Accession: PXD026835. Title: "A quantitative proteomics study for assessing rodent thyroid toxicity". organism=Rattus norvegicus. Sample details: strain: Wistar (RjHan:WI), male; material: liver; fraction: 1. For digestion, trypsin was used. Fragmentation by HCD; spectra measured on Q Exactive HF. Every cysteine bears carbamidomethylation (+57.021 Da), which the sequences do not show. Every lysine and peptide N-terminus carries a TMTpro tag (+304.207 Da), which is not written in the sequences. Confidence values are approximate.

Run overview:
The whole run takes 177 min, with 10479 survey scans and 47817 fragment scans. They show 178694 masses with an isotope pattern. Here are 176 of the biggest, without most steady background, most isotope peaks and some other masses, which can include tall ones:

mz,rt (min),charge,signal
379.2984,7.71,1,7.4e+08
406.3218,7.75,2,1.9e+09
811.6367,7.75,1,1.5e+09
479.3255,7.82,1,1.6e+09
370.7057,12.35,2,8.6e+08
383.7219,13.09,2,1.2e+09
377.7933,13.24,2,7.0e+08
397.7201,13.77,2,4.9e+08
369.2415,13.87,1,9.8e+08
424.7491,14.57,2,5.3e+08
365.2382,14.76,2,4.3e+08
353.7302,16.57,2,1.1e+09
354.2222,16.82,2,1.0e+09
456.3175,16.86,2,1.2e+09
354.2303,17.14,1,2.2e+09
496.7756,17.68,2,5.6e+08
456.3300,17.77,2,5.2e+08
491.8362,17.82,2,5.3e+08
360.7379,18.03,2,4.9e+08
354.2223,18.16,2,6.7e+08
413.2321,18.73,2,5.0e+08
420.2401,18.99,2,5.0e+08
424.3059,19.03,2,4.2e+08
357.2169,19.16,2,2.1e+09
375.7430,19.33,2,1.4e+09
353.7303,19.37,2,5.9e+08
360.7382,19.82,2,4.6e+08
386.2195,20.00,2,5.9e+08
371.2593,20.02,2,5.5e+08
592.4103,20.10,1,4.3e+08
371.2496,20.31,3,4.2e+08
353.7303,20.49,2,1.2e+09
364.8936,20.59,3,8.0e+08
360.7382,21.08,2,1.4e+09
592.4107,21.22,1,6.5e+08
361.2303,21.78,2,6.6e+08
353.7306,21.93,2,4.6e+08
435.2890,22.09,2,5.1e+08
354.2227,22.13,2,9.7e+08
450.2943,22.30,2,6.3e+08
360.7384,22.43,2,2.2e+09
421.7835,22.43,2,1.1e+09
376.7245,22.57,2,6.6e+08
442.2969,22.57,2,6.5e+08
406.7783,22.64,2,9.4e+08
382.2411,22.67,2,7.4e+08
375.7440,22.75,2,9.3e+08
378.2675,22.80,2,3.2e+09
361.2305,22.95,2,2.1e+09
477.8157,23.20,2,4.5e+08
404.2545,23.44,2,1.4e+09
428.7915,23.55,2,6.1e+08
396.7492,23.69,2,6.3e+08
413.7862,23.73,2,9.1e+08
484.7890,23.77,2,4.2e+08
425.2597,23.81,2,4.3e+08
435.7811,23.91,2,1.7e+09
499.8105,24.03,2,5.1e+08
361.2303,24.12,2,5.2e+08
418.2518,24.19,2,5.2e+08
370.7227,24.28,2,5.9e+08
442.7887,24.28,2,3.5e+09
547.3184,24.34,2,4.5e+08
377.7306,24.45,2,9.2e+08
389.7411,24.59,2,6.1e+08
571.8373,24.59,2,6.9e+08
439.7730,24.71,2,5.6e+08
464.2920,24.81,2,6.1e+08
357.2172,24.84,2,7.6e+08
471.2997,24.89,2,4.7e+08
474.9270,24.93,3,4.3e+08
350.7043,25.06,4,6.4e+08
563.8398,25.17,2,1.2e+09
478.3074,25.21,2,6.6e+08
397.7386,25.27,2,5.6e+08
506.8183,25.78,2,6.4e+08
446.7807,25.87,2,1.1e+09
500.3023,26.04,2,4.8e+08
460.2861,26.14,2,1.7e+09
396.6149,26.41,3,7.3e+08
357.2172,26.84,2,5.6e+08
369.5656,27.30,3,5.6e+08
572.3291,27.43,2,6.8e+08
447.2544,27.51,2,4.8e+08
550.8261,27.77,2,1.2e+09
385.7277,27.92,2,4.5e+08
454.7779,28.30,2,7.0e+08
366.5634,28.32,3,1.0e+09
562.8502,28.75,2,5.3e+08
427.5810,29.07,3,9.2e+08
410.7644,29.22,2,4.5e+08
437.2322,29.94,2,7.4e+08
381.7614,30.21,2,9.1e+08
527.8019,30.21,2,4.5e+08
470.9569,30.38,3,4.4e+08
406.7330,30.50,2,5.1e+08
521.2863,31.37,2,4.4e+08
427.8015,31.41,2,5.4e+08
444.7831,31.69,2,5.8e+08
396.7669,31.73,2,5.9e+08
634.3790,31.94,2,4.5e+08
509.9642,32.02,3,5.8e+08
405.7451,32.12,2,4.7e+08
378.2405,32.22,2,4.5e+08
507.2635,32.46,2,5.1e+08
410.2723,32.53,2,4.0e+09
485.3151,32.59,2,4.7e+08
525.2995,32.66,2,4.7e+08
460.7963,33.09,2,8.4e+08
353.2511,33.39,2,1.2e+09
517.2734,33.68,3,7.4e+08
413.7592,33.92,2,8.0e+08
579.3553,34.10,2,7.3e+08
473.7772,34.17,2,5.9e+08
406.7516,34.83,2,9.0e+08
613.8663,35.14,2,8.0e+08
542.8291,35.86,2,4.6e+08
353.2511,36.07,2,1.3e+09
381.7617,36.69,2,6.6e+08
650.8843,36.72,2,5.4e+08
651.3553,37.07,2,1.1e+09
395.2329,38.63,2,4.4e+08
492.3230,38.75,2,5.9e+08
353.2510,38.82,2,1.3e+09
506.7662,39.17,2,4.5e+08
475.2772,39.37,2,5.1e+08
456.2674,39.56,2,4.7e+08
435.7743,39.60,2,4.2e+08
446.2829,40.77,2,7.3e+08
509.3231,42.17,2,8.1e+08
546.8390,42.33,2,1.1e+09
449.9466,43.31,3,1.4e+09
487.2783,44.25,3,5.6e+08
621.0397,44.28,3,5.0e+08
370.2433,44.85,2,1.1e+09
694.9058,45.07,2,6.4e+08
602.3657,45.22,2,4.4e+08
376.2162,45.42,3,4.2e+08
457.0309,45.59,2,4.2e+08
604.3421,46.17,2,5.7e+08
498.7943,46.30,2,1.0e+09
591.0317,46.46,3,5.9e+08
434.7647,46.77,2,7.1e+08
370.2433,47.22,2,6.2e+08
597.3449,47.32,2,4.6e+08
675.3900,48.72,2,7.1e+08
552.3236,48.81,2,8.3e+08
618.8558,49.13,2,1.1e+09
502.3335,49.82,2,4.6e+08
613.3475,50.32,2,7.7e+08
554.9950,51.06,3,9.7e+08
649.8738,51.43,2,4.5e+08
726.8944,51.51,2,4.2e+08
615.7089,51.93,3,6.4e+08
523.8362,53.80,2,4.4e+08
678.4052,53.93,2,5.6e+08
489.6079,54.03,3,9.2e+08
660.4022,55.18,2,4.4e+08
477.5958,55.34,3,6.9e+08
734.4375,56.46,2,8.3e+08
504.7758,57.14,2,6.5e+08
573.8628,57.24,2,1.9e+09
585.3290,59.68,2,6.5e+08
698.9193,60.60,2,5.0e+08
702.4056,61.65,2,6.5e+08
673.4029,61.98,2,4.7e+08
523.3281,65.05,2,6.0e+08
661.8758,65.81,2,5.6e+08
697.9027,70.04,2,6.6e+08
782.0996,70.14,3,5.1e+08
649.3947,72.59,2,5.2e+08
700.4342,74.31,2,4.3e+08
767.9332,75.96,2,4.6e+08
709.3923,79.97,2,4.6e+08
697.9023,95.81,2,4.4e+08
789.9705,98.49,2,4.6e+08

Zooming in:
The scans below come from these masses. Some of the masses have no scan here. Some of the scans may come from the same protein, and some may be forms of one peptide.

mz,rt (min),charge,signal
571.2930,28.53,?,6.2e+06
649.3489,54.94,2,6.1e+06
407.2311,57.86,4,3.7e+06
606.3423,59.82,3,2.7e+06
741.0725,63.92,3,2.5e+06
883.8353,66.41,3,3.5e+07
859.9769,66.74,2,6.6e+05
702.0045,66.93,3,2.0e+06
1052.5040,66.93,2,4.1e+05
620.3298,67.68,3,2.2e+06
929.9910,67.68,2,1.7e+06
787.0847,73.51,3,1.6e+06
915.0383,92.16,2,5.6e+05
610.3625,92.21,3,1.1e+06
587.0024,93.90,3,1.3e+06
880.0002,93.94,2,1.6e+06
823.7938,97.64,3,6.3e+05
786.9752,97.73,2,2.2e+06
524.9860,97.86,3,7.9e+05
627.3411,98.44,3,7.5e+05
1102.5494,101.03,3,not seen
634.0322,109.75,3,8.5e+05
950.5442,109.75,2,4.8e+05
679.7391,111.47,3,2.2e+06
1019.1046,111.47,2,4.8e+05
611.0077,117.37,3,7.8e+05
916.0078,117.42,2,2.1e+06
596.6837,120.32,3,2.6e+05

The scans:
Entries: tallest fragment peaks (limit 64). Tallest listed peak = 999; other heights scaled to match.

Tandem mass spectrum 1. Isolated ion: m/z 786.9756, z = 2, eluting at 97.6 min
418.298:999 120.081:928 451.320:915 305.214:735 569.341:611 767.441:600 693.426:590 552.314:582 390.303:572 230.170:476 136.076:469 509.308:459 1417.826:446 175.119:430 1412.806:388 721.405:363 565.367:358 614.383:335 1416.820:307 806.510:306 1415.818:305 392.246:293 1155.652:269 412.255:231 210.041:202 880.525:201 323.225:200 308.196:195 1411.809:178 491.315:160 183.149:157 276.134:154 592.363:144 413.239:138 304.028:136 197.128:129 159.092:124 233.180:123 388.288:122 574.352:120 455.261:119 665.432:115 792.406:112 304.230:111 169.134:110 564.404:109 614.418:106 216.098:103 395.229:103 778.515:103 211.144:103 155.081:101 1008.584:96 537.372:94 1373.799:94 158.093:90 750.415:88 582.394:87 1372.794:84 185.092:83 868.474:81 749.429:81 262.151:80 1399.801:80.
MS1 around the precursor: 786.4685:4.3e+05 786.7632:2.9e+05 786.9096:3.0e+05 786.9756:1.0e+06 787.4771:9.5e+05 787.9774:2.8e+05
Assignment: LFQLPTPPLSR
Match probability: 0.99
Protein: Choline/ethanolaminephosphotransferase 1 (Cept1, Q6AXM5)
Peaks accounted for:
immonium F 120.08
y1-NH3 158.09
y1 175.12
internal LP-CO 183.15
internal LP 211.14
y2 262.15
internal FQ 276.13
tag ion 305.21
internal PPL 308.20
a1 390.30
internal PPLS 395.23
b1 418.30
y4-NH3 455.26
a2 537.37
y5-NH3 552.31
b2 565.37
y5 569.34
a3 665.43
b3 693.43
y7-H2O 749.43
y7-NH3 750.42
y7 767.44
a4 778.52
b4 806.51
y8 880.53
y9 1008.58
y10 1155.65

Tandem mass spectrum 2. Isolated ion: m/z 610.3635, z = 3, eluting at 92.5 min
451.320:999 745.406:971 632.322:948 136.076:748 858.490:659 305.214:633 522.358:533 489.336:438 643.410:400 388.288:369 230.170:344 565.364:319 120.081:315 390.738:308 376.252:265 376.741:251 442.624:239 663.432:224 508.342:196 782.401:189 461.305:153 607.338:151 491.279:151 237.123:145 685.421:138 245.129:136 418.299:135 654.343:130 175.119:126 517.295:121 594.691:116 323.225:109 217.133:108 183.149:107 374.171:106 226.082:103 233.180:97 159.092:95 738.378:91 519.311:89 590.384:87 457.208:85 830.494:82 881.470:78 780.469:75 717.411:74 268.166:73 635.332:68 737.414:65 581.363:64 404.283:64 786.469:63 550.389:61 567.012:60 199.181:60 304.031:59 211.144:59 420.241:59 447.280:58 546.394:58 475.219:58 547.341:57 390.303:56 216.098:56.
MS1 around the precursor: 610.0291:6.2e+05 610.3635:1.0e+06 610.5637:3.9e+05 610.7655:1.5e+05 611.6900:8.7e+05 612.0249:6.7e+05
Assignment: PDDLLIATYAK picked at isotope +1
Match probability: 0.90
Peaks accounted for:
immonium Y 136.08
tag ion 305.21
y1 451.32
b2 517.30
y2 522.36
b3 632.32
y3 685.42
a4 717.41
b4 745.41
y4 786.47
a5 830.49
b5 858.49

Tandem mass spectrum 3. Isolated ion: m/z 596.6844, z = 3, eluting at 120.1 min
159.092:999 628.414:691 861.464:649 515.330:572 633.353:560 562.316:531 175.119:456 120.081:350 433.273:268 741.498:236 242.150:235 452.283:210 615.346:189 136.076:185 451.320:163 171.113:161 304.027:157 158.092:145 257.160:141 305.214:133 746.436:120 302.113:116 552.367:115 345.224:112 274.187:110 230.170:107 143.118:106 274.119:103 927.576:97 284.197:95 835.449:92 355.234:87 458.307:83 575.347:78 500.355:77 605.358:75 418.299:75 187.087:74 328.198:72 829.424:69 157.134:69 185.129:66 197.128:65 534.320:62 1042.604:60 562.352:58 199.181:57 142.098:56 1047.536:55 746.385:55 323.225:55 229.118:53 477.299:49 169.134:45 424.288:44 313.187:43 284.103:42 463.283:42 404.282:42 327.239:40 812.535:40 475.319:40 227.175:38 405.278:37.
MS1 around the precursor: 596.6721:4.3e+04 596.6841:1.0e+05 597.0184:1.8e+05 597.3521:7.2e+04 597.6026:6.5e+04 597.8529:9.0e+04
Assignment: QEAIDWLLGLAVR
Match probability: 0.99
Protein: RNA transcription, translation and transport factor protein (Rtraf, A0A8I6AA36)
Peaks accounted for:
internal LG-CO 143.12
internal AI-CO 157.13
y1-NH3 158.09
immonium W 159.09
internal LG 171.11
y1 175.12
internal AI 185.13
internal LL-CO 199.18
internal LL 227.18
internal ID 229.12
internal GLA 242.15
y2-NH3 257.16
internal DW-CO 274.12
y2 274.19
internal LLG 284.20
internal DW 302.11
tag ion 305.21
y3-NH3 328.20
y3 345.22
internal LGLA 355.23
a1 405.28
b1 433.27
y4 458.31
y5 515.33
a2 534.32
b2 562.32
a3 605.36
b3-H2O 615.35
y6 628.41
b3 633.35
y7 741.50
b4 746.44
b5 861.46
y8 927.58
y9 1042.60
b6 1047.54

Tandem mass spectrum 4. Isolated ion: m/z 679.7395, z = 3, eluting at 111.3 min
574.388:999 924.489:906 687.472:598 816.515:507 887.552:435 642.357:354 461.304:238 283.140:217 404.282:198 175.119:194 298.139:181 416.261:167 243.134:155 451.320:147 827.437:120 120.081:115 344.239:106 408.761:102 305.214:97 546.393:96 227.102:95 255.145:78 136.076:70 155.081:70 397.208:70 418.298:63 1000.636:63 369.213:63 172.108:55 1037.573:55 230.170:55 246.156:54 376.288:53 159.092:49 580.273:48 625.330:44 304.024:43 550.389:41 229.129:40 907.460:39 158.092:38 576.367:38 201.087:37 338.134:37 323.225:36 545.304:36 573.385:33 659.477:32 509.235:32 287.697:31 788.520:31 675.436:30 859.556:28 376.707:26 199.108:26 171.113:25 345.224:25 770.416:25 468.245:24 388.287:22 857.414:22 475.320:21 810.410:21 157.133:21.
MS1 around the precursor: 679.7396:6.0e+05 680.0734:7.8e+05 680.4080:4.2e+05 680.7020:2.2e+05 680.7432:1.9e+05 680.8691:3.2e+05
Assignment: VGLLEALLPGQPEAVAR
Match probability: 0.99
Protein: Glutathione synthetase (Gss, P46413)
Peaks accounted for:
internal PG 155.08
y1-NH3 158.09
internal GL 171.11
y1 175.12
internal PE-CO 199.11
internal EA 201.09
internal PE 227.10
y2-NH3 229.13
internal LE 243.13
y2 246.16
internal PGQ 283.14
internal PEA 298.14
tag ion 305.21
y3 345.22
a1 376.29
y7-H2O²⁺ 376.71
internal PEAV 397.21
b1 404.28
y4 416.26
b2 461.30
internal PEAVA 468.25
internal PGQPE 509.24
y5 545.30
a3 546.39
b3 574.39
internal PGQPEA 580.27
y6-NH3 625.33
y6 642.36
a4 659.48
b4 687.47
y7 770.42
a5 788.52
y8-NH3 810.41
b5 816.52
y8 827.44
a6 859.56
b6 887.55
y9-NH3 907.46
y9 924.49
b7 1000.64
y10 1037.57

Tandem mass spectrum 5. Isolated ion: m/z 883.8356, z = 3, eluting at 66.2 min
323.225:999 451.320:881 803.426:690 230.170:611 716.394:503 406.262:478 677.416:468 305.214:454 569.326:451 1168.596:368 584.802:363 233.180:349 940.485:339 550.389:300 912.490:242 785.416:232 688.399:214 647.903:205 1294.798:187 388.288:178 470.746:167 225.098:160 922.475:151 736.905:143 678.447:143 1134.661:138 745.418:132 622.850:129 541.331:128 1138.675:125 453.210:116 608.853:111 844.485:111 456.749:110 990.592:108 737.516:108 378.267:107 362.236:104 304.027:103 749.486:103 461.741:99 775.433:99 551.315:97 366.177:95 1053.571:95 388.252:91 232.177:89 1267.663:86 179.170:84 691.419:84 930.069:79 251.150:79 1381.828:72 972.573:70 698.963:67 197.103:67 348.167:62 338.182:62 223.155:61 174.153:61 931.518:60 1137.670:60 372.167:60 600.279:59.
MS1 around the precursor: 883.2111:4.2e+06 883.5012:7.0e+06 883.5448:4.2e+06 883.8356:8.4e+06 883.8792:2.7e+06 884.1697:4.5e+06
Assignment: no peptide assigned

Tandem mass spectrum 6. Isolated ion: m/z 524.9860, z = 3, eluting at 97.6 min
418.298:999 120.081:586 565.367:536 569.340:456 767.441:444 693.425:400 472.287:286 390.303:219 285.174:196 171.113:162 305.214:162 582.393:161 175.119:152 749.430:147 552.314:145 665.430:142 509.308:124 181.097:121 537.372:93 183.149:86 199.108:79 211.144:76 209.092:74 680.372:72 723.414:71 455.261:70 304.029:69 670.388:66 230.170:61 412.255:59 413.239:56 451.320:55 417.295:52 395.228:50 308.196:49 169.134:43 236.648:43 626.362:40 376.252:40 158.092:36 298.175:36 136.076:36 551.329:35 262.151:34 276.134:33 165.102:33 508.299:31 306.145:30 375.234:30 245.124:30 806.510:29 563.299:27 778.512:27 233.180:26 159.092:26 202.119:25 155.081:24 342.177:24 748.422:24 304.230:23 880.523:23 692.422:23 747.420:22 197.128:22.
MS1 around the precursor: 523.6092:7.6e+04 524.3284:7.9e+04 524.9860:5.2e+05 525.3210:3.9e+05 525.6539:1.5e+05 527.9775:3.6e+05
The same neutral mass as scan 1, at another charge and at about the same time. The peaks in common include scan 1's b2, b3, b4, y1, y2, y5, y7 and y8.
Assignment: LFQLPTPPLSR
Match probability: 0.99
Protein: Choline/ethanolaminephosphotransferase 1 (Cept1, Q6AXM5)
Peaks accounted for:
immonium F 120.08
y1-NH3 158.09
internal PT-CO 171.11
y1 175.12
internal PT-H2O 181.10
internal LP-CO 183.15
internal PT 199.11
internal LP 211.14
y4²⁺ 236.65
y2-NH3 245.12
y2 262.15
internal FQ 276.13
y5²⁺ 285.17
internal PLS 298.18
tag ion 305.21
internal PPL 308.20
y3 375.23
a1 390.30
internal PPLS 395.23
b1 418.30
y4-NH3 455.26
y4 472.29
a2 537.37
y5-H2O 551.33
y5-NH3 552.31
b2 565.37
y5 569.34
a3 665.43
y6 670.39
b3 693.43
y7-H2O 749.43
y7 767.44
a4 778.51
b4 806.51
y8 880.52

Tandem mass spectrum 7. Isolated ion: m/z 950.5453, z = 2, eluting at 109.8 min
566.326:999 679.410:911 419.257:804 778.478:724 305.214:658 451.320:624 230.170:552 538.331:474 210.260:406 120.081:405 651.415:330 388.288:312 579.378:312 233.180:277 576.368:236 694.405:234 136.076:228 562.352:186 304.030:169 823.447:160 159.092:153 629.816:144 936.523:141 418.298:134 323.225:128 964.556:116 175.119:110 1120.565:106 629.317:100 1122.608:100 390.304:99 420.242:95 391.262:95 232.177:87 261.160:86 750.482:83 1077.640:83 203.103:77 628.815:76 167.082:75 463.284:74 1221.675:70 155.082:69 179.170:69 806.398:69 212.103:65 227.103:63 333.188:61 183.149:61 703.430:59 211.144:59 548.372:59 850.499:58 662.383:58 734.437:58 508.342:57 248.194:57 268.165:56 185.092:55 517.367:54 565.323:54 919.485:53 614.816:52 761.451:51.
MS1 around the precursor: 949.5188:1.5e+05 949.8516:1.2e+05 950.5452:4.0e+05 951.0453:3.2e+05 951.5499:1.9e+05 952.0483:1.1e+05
Assignment: NFIVWLEDQK
Match probability: 0.99
Protein: RNA transcription, translation and transport factor protein (Rtraf, A0A8I6AA36)
Peaks accounted for:
immonium F 120.08
immonium W 159.09
internal FI 261.16
tag ion 305.21
a1 391.26
b1 419.26
y1 451.32
a2 538.33
y2-NH3 562.35
b2 566.33
y2 579.38
a3 651.42
b3-NH3 662.38
b3 679.41
y3 694.41
a4 750.48
b4-NH3 761.45
b4 778.48
y4 823.45
y5 936.52
b5 964.56
b6 1077.64
y6 1122.61
y7 1221.68

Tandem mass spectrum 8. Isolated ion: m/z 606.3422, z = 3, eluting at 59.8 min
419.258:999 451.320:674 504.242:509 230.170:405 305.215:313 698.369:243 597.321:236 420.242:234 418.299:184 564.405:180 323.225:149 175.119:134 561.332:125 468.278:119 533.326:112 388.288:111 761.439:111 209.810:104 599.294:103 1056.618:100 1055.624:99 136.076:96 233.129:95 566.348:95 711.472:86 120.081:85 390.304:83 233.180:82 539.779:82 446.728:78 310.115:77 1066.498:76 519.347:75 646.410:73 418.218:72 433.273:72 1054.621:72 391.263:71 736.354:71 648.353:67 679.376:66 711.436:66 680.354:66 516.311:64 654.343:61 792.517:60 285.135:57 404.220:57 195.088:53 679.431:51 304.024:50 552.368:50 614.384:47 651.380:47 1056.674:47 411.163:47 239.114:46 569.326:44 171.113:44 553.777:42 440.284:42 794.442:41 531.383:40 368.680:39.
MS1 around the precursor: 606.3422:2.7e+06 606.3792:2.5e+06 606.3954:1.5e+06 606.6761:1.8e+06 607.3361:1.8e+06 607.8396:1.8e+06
Assignment: YETHGDVFIK
Match probability: 0.99
Protein: C-reactive protein (Crp, P48199)
Peaks accounted for:
immonium F 120.08
immonium Y 136.08
tag ion 305.22
internal HGD 310.12
internal THGD 411.16
b4²⁺ 418.22
a1 440.28
b5²⁺ 446.73
y1 451.32
b1 468.28
b6²⁺ 504.24
b7²⁺ 553.78
y2 564.41
a2 569.33
b2 597.32
b3-H2O 680.35
b3 698.37
y3 711.47

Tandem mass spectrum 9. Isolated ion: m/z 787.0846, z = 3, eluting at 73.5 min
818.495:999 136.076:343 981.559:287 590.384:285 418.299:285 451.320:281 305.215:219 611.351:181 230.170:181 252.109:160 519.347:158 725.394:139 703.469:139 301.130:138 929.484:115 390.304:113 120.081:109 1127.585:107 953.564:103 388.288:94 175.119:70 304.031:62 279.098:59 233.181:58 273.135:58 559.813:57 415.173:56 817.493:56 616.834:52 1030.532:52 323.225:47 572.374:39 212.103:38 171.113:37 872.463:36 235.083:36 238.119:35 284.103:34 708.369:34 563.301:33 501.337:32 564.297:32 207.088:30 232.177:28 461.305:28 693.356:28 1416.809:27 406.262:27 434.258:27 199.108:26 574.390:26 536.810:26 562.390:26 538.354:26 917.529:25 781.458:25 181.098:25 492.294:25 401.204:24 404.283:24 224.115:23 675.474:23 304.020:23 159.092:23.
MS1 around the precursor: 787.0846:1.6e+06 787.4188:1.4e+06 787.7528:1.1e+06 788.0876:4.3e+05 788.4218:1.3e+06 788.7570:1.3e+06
Assignment: LTALDYHNPTGFNCK
Match probability: 0.99
Protein: RNA transcription, translation and transport factor protein (Rtraf, A0A8I6AA36)
Peaks accounted for:
immonium F 120.08
immonium Y 136.08
internal PT-CO 171.11
internal PT-H2O 181.10
internal PT 199.11
internal NP 212.10
internal HN-CO 224.12
internal HN 252.11
internal YH-CO 273.14
internal DY 279.10
internal YH 301.13
tag ion 305.22
a1 390.30
internal TALD 401.20
internal YHN 415.17
b1 418.30
y1 451.32
b2-H2O 501.34
b2 519.35
b7²⁺ 559.81
a3 562.39
y7²⁺ 564.30
b3-H2O 572.37
b3 590.38
y2 611.35
b8²⁺ 616.83
a4 675.47
b4 703.47
y3-NH3 708.37
y3 725.39
b5 818.50
y4 872.46
y5 929.48
a6 953.56
b6 981.56
y6 1030.53
y7 1127.59

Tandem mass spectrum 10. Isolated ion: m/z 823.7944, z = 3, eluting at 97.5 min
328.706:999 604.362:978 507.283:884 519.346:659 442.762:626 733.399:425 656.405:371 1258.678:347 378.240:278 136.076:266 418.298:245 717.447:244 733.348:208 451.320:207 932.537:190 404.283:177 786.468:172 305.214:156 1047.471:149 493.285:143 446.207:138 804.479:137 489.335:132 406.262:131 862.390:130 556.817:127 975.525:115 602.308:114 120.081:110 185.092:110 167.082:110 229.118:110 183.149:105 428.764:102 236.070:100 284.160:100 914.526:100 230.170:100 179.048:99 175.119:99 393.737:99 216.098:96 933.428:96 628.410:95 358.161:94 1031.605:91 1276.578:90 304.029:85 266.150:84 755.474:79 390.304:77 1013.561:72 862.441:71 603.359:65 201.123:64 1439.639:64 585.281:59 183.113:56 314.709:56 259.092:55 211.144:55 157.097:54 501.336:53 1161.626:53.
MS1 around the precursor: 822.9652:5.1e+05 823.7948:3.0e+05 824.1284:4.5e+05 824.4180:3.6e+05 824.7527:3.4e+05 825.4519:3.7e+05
Assignment: TLHVEEVVPSVIEPSFGLGR
Match probability: 0.99
Protein: Glycine--tRNA ligase (Gars1, Q5I0G4)
Peaks accounted for:
immonium F 120.08
internal PS-CO 157.10
internal PS-H2O 167.08
y1 175.12
internal PS 185.09
internal VE-CO 201.12
internal VE 229.12
internal EE 259.09
internal VPS-H2O 266.15
internal VPS 284.16
tag ion 305.21
b3²⁺ 328.71
internal VEE 358.16
b4²⁺ 378.24
b1 406.26
b5²⁺ 442.76
b2-H2O 501.34
b6²⁺ 507.28
b2 519.35
b7²⁺ 556.82
a3 628.41
b3 656.41
y7 733.40
b4 755.47
y8 862.44
y9 975.53
b6 1013.56
y11 1161.63
y12 1258.68

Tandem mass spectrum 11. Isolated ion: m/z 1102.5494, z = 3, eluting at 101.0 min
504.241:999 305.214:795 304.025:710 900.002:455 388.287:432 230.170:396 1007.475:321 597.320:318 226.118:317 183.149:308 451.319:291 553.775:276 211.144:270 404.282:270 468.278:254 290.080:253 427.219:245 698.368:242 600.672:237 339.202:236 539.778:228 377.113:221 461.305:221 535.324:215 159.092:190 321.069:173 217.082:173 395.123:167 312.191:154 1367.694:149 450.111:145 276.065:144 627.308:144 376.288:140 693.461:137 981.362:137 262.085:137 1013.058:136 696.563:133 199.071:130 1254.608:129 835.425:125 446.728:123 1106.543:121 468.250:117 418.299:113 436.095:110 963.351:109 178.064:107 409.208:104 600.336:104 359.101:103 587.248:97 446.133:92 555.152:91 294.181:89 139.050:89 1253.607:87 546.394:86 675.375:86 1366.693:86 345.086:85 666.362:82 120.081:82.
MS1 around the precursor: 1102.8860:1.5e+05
Assignment: YETHGDVFIKPQLWPLTDCCES picked at isotope +2
Match probability: 0.85
Close rivals: YETHGDVFIKPQ[+0.9840]LWPLTDCCES picked at isotope +1, probability 0.15
Protein: C-reactive protein (Crp, P48199)
Peaks accounted for under the best match:
immonium F 120.08
immonium W 159.09
y2-H2O 217.08
internal PLT-H2O 294.18
tag ion 305.21
internal PLT 312.19
internal PQL 339.20
y3-H2O 377.11
y3 395.12
b4-H2O²⁺ 409.21
internal PLTD 427.22
internal DCC 436.10
b5²⁺ 446.73
internal CCE 450.11
b1 468.28
b6²⁺ 504.24
b7²⁺ 553.78
y4 555.15
internal PLTDC 587.25
b2 597.32
b8²⁺ 627.31
internal FIK 693.46
b3 698.37
b4 835.43
b10²⁺ 900.00
y8-H2O 963.35
y8 981.36
b6 1007.48
b7 1106.54
b8 1253.61
b8 13C 1254.61
b9 1366.69
b9 13C 1367.69

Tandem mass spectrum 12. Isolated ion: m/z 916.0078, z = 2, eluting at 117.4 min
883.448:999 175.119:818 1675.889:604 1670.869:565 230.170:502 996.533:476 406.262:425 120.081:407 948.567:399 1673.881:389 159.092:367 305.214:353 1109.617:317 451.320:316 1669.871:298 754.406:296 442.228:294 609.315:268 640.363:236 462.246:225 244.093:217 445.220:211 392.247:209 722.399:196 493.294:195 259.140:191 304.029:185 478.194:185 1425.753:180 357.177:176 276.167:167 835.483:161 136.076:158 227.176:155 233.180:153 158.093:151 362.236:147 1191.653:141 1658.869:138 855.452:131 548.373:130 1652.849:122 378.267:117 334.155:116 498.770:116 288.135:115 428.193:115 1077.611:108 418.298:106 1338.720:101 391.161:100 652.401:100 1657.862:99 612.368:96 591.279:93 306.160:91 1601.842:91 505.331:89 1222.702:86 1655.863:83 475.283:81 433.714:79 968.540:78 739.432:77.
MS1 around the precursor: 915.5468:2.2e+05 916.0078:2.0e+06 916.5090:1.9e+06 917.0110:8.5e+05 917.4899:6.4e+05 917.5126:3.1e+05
Assignment: TSFNEILLFWTR
Match probability: 0.99
Protein: C-reactive protein (Crp, P48199)
Peaks accounted for:
immonium F 120.08
y1-NH3 158.09
immonium W 159.09
y1 175.12
internal IL 227.18
internal NE 244.09
y2-NH3 259.14
y2 276.17
internal WT 288.14
tag ion 305.21
internal FW-CO 306.16
internal FW 334.16
internal NEI 357.18
a1 378.27
internal FNE 391.16
b1 406.26
y3-NH3 445.22
y3 462.25
b2-H2O 475.28
internal SFNE 478.19
b2 493.29
y4 609.32
a3 612.37
b3 640.36
y5 722.40
b4 754.41
y6 835.48
a5 855.45
b5 883.45
y7 948.57
a6 968.54
b6 996.53
y8 1077.61
b7 1109.62
y9 1191.65
b8 1222.70
y10 1338.72
y11 1425.75

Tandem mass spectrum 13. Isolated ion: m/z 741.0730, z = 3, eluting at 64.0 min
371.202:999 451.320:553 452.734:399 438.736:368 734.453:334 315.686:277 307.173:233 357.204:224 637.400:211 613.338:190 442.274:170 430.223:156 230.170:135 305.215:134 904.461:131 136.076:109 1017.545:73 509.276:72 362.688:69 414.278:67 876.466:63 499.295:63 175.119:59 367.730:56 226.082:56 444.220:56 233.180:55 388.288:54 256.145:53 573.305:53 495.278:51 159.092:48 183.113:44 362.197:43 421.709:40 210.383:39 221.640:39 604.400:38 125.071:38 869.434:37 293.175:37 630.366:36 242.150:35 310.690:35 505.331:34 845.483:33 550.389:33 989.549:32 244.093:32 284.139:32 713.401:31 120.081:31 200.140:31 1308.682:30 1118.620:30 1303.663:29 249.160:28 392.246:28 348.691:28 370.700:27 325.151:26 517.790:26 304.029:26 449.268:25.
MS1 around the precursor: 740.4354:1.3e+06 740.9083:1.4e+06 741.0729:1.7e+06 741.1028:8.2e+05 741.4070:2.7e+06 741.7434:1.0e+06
Assignment: HGNQYIQVNEPWK
Match probability: 0.99
Protein: Methionine--tRNA ligase, cytoplasmic (Mars1, D3Z941)
Peaks accounted for:
immonium Y 136.08
immonium W 159.09
b1²⁺ 221.64
internal NE-H2O 226.08
internal IQ 242.15
internal NE 244.09
internal PW-CO 256.15
internal PW 284.14
tag ion 305.22
b3²⁺ 307.17
y2-NH3²⁺ 310.69
b4-H2O²⁺ 362.20
b4-NH3²⁺ 362.69
y3²⁺ 367.73
b4²⁺ 371.20
a1 414.28
b1 442.27
b5-NH3²⁺ 444.22
y1 451.32
b5²⁺ 452.73
b2 499.30
b6²⁺ 509.28
b7²⁺ 573.31
b3 613.34
y2 637.40
y3 734.45
y4-H2O 845.48
a5 876.47
b5 904.46
a6 989.55
b6 1017.55

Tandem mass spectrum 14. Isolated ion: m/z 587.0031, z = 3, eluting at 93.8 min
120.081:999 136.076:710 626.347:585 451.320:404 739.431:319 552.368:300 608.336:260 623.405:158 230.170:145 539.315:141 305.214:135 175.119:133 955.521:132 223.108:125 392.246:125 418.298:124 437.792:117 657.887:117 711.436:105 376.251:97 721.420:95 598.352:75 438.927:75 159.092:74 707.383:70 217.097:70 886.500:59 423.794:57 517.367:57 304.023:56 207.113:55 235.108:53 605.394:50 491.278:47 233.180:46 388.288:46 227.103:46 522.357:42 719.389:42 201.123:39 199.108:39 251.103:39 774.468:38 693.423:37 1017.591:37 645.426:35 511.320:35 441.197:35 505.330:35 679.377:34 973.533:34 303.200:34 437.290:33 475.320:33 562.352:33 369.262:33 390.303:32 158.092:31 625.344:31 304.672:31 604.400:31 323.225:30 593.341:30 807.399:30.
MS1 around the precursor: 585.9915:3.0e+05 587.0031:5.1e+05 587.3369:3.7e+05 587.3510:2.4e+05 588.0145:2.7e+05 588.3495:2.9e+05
Assignment: SFSIFSYATK
Match probability: 0.99
Protein: C-reactive protein (Crp, P48199)
Peaks accounted for:
immonium F 120.08
immonium Y 136.08
internal SI 201.12
internal FS-CO 207.11
internal FS-H2O 217.10
internal SY-CO 223.11
internal FS 235.11
internal SY 251.10
y3-H2O²⁺ 303.20
tag ion 305.21
b1 392.25
y1 451.32
a2 511.32
b2 539.32
y2 552.37
a3 598.35
y3-H2O 605.39
b3-H2O 608.34
y3 623.41
b3 626.35
a4 711.44
b4-H2O 721.42
b4 739.43
b5 886.50
b6-H2O 955.52
b6 973.53

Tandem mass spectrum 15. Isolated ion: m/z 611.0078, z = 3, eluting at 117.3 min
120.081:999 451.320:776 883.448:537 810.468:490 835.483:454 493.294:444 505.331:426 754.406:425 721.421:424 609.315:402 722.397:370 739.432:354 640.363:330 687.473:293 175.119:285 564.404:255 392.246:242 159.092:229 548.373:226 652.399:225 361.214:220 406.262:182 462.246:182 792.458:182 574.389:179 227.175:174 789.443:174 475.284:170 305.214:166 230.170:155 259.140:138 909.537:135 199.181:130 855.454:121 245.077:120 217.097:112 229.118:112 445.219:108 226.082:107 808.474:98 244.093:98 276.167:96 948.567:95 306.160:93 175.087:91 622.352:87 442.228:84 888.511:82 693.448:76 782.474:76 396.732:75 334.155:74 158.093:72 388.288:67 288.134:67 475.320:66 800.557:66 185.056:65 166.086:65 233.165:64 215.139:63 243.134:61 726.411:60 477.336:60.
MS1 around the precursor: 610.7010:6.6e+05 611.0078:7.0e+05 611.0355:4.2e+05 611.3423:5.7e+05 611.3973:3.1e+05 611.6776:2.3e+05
Same neutral mass as scan 12, at another charge and at about the same time. Recurring here: scan 12's b5, y1, y2, y3, y4, y5, y6 and y7.
Assignment: TSFNEILLFWTR
Match probability: 0.99
Protein: C-reactive protein (Crp, P48199)
Peaks accounted for:
immonium F 120.08
y1-NH3 158.09
immonium W 159.09
y1 175.12
internal IL-CO 199.18
internal EI-CO 215.14
internal NE-H2O 226.08
internal IL 227.18
internal EI 243.13
internal NE 244.09
y2-NH3 259.14
y2 276.17
internal WT 288.13
tag ion 305.21
internal FW-CO 306.16
internal FW 334.16
b1 406.26
y3-NH3 445.22
y3 462.25
b2-H2O 475.28
b2 493.29
y4 609.32
b3-H2O 622.35
b3 640.36
y5 722.40
a4 726.41
b4 754.41
y6 835.48
a5 855.45
b5 883.45
y7 948.57
Likely co-fragmented peptide: SIFSAVLDELK/3 at m/z 610.70, with y1 451.32, b2 505.33, y2 564.40, b3 652.40, y3 693.45, b4 739.43, y4 808.47, b5 810.47, b6 909.54

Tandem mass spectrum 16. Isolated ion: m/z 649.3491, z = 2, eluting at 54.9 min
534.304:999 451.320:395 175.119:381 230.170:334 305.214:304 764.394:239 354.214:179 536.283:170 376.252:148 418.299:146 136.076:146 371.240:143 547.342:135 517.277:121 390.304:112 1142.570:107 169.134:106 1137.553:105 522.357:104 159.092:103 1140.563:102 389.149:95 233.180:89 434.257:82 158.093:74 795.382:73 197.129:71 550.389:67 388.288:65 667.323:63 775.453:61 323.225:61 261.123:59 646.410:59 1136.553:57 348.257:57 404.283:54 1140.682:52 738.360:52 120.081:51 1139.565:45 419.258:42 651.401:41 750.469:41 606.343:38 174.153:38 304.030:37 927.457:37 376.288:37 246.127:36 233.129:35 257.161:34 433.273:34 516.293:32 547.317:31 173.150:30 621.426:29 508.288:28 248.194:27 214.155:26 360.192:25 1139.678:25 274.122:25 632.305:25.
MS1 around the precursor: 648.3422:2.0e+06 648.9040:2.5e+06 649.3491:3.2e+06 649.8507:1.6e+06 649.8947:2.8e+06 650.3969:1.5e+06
Assignment: ACLDYPVR
Match probability: 0.99
Protein: Pituitary tumor-transforming gene 1 protein-interacting protein (Pttg1ip, Q6P767)
Peaks accounted for:
immonium Y 136.08
y1-NH3 158.09
internal PV-CO 169.13
y1 175.12
internal PV 197.13
internal YP-CO 233.13
internal CL-CO 246.13
y2-NH3 257.16
internal YP 261.12
internal CL 274.12
tag ion 305.21
a1 348.26
y3-NH3 354.21
internal YPV 360.19
y3 371.24
b1 376.25
internal CLD 389.15
a2 508.29
y4-H2O 516.29
y4-NH3 517.28
y4 534.30
b2 536.28
y5-NH3 632.31
b4 764.39
b5 927.46

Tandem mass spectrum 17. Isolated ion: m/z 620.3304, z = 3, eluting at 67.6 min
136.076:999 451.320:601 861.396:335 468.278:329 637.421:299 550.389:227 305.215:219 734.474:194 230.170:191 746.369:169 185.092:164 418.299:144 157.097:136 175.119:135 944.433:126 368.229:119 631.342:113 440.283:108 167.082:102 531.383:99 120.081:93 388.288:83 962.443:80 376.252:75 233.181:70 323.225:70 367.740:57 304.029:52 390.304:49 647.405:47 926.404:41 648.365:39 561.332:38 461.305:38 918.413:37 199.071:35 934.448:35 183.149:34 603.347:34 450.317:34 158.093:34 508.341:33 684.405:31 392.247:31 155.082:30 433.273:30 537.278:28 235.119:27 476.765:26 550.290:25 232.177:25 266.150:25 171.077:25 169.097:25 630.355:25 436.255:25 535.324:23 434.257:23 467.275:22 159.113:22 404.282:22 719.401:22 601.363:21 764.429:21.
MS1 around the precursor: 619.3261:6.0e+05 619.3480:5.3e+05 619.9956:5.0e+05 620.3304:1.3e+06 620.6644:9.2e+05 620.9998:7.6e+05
Assignment: YYDDTYPSVK
Match probability: 0.99
Protein: Coatomer subunit zeta (Copz1, A6KD05)
Peaks accounted for:
immonium Y 136.08
internal PS-CO 157.10
internal PS-H2O 167.08
internal PS 185.09
tag ion 305.22
y4²⁺ 367.74
a1 440.28
y1 451.32
b1 468.28
y2 550.39
a2 603.35
b2 631.34
y3 637.42
y4 734.47
b3 746.37
b4 861.40
a5 934.45
b5-H2O 944.43
b5 962.44

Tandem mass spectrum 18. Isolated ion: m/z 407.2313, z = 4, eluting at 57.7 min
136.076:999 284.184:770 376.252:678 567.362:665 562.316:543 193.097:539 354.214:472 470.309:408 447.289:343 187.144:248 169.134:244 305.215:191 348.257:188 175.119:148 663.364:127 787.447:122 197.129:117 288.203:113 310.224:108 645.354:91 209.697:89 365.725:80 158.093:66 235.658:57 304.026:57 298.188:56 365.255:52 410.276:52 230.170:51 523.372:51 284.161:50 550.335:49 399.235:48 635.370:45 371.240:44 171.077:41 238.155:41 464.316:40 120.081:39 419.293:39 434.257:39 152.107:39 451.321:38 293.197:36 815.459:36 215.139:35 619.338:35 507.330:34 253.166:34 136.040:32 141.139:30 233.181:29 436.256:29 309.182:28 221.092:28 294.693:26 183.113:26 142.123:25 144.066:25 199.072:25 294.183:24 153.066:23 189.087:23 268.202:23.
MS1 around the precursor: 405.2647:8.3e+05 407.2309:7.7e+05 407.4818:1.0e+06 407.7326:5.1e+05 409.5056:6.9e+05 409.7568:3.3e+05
Assignment: not identified

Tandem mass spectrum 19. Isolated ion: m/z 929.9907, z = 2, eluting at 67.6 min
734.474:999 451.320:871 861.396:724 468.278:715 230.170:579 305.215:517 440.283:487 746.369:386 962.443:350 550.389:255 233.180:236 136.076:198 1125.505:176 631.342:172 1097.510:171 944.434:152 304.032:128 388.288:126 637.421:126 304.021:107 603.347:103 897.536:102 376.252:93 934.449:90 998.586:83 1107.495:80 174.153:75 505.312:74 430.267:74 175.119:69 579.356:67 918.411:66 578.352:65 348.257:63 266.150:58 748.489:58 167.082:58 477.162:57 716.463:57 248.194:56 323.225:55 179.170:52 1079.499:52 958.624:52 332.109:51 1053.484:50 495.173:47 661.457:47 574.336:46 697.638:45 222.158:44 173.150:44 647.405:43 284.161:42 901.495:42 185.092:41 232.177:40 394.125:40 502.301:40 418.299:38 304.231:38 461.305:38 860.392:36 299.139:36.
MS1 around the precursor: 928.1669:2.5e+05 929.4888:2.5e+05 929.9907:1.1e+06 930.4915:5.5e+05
Same neutral mass as scan 17, in a different charge state and at about the same time. Shared peaks include that scan's b2, b3, b4, b5, y1, y2, y3 and y4.
Assignment: YYDDTYPSVK
Match probability: 0.99
Protein: Coatomer subunit zeta (Copz1, A6KD05)
Peaks accounted for:
immonium Y 136.08
internal PS-H2O 167.08
internal PS 185.09
internal PSV-H2O 266.15
internal PSV 284.16
tag ion 305.22
internal DDT 332.11
internal YDD 394.13
a1 440.28
y1 451.32
b1 468.28
internal YDDT 495.17
y2 550.39
a2 603.35
b2 631.34
y3 637.42
y4-H2O 716.46
y4 734.47
b3 746.37
b4 861.40
y5 897.54
a5 934.45
b5-H2O 944.43
b5 962.44
y6 998.59
a6 1097.51
b6-H2O 1107.50
b6 1125.51

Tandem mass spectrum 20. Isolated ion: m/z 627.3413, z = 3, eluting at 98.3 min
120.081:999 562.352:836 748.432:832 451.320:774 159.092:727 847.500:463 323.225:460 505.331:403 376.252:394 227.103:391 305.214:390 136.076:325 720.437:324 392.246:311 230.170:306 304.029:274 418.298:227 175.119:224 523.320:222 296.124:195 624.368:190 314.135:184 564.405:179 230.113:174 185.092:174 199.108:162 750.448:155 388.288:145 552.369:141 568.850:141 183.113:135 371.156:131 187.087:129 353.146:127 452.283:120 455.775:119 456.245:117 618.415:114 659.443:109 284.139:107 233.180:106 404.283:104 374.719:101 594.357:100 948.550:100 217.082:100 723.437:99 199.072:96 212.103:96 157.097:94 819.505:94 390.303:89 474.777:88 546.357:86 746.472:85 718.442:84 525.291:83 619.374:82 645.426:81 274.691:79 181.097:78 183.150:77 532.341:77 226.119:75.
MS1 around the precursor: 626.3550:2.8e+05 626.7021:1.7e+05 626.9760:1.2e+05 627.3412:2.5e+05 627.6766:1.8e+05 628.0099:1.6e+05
Assignment: none found

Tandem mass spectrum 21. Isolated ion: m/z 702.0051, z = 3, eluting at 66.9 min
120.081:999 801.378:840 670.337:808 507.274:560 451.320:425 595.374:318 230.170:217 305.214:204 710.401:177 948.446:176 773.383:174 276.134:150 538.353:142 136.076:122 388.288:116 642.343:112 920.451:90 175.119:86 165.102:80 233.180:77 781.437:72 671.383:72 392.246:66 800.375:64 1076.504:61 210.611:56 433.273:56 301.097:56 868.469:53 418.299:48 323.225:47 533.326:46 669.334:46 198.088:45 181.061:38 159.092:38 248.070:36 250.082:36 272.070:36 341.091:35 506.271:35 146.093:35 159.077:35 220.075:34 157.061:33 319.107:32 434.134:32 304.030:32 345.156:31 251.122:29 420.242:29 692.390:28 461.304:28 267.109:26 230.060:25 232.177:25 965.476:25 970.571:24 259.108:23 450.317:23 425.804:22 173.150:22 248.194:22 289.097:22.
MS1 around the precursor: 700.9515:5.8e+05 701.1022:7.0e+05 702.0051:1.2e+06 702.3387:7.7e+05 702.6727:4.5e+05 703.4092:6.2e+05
Assignment: SDYMFQCSADGSK
Match probability: 0.99
Protein: Glutathione synthetase (Gss, P46413)
Peaks accounted for:
immonium F 120.08
immonium Y 136.08
internal SA 159.08
internal CS-CO 220.08
internal CS-H2O 230.06
internal CS 248.07
internal FQ 276.13
internal QC 289.10
internal CSA-H2O 301.10
tag ion 305.21
internal CSA 319.11
b1 392.25
internal CSAD 434.13
y1 451.32
b2 507.27
y2 538.35
y3 595.37
a3 642.34
b3 670.34
y4-H2O 692.39
y4 710.40
a4 773.38
y5 781.44
b4 801.38
y6 868.47
a5 920.45
b5 948.45
b6 1076.50

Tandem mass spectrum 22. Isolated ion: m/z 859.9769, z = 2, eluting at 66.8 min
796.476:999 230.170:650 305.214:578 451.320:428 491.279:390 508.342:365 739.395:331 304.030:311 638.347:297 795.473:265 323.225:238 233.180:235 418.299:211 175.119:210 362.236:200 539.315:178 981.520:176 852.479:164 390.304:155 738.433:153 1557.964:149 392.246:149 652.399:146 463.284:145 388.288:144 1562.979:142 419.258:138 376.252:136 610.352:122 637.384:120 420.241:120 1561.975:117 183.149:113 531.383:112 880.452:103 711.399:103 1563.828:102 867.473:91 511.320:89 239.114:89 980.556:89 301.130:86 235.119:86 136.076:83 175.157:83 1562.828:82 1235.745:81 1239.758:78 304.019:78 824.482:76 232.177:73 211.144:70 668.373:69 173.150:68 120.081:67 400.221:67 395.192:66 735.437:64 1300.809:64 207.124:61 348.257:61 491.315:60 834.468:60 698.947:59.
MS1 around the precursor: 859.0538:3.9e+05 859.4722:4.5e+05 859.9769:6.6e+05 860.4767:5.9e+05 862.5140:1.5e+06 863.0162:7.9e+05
Assignment: GEFTIETEGK
Match probability: 0.99
Protein: Glycine--tRNA ligase (Gars1, Q5I0G4)
Peaks accounted for:
immonium F 120.08
tag ion 305.21
b1 362.24
y1 451.32
a2 463.28
b2 491.28
y2-NH3 491.32
y2 508.34
a3 610.35
y3 637.38
b3 638.35
a4 711.40
y4 738.43
b4 739.40
a5 824.48
b5-H2O 834.47
b5 852.48
y5 867.47
y6 980.56
b6 981.52

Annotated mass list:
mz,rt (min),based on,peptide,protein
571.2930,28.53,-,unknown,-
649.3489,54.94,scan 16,ACLDYPVR,Pttg1ip
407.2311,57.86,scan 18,unknown,-
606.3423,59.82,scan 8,YETHGDVFIK,Crp
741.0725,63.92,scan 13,HGNQYIQVNEPWK,Mars1
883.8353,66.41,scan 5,unknown,-
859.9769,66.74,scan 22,GEFTIETEGK,Gars1
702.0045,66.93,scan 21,SDYMFQCSADGSK,Gss
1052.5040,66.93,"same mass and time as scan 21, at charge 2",SDYMFQCSADGSK,Gss
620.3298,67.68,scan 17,YYDDTYPSVK,Copz1
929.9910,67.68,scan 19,YYDDTYPSVK,Copz1
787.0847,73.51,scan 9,LTALDYHNPTGFNCK,Rtraf
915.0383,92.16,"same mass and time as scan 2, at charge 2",PDDLLIATYAK picked at isotope +1,-
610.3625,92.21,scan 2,PDDLLIATYAK picked at isotope +1,-
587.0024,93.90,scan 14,SFSIFSYATK,Crp
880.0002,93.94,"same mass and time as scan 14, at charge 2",SFSIFSYATK,Crp
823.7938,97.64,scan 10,TLHVEEVVPSVIEPSFGLGR,Gars1
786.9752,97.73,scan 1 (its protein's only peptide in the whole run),LFQLPTPPLSR,Cept1 (rests on one peptide)
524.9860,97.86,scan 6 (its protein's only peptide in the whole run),LFQLPTPPLSR,Cept1 (rests on one peptide)
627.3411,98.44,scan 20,unknown,-
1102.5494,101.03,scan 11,YETHGDVFIKPQLWPLTDCCES picked at isotope +2,Crp
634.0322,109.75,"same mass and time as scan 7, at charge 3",NFIVWLEDQK,Rtraf
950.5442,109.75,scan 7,NFIVWLEDQK,Rtraf
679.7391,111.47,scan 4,VGLLEALLPGQPEAVAR,Gss
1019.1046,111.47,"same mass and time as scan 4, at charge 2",VGLLEALLPGQPEAVAR,Gss
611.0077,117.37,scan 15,TSFNEILLFWTR,Crp
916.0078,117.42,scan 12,TSFNEILLFWTR,Crp
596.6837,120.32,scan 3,QEAIDWLLGLAVR,Rtraf

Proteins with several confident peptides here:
- Scans 3, 7 and 9: 3 peptides of RNA transcription, translation and transport factor protein (Rtraf, A0A8I6AA36). These scans cover residues 6-20, 24-33 and 74-86 of its 238 residues.
- Scans 4 and 21: 2 peptides of Glutathione synthetase (Gss, P46413). These scans cover residues 126-138 and 314-330 of its 474 residues.
- Scans 8, 11, 12, 14 and 15: 4 peptides of C-reactive protein (Crp, P48199). These scans cover residues 65-86 and 209-230 of its 230 residues.
- Scans 10 and 22: 2 peptides of Glycine--tRNA ligase (Gars1, Q5I0G4). These scans cover residues 527-536 and 553-572 of its 728 residues.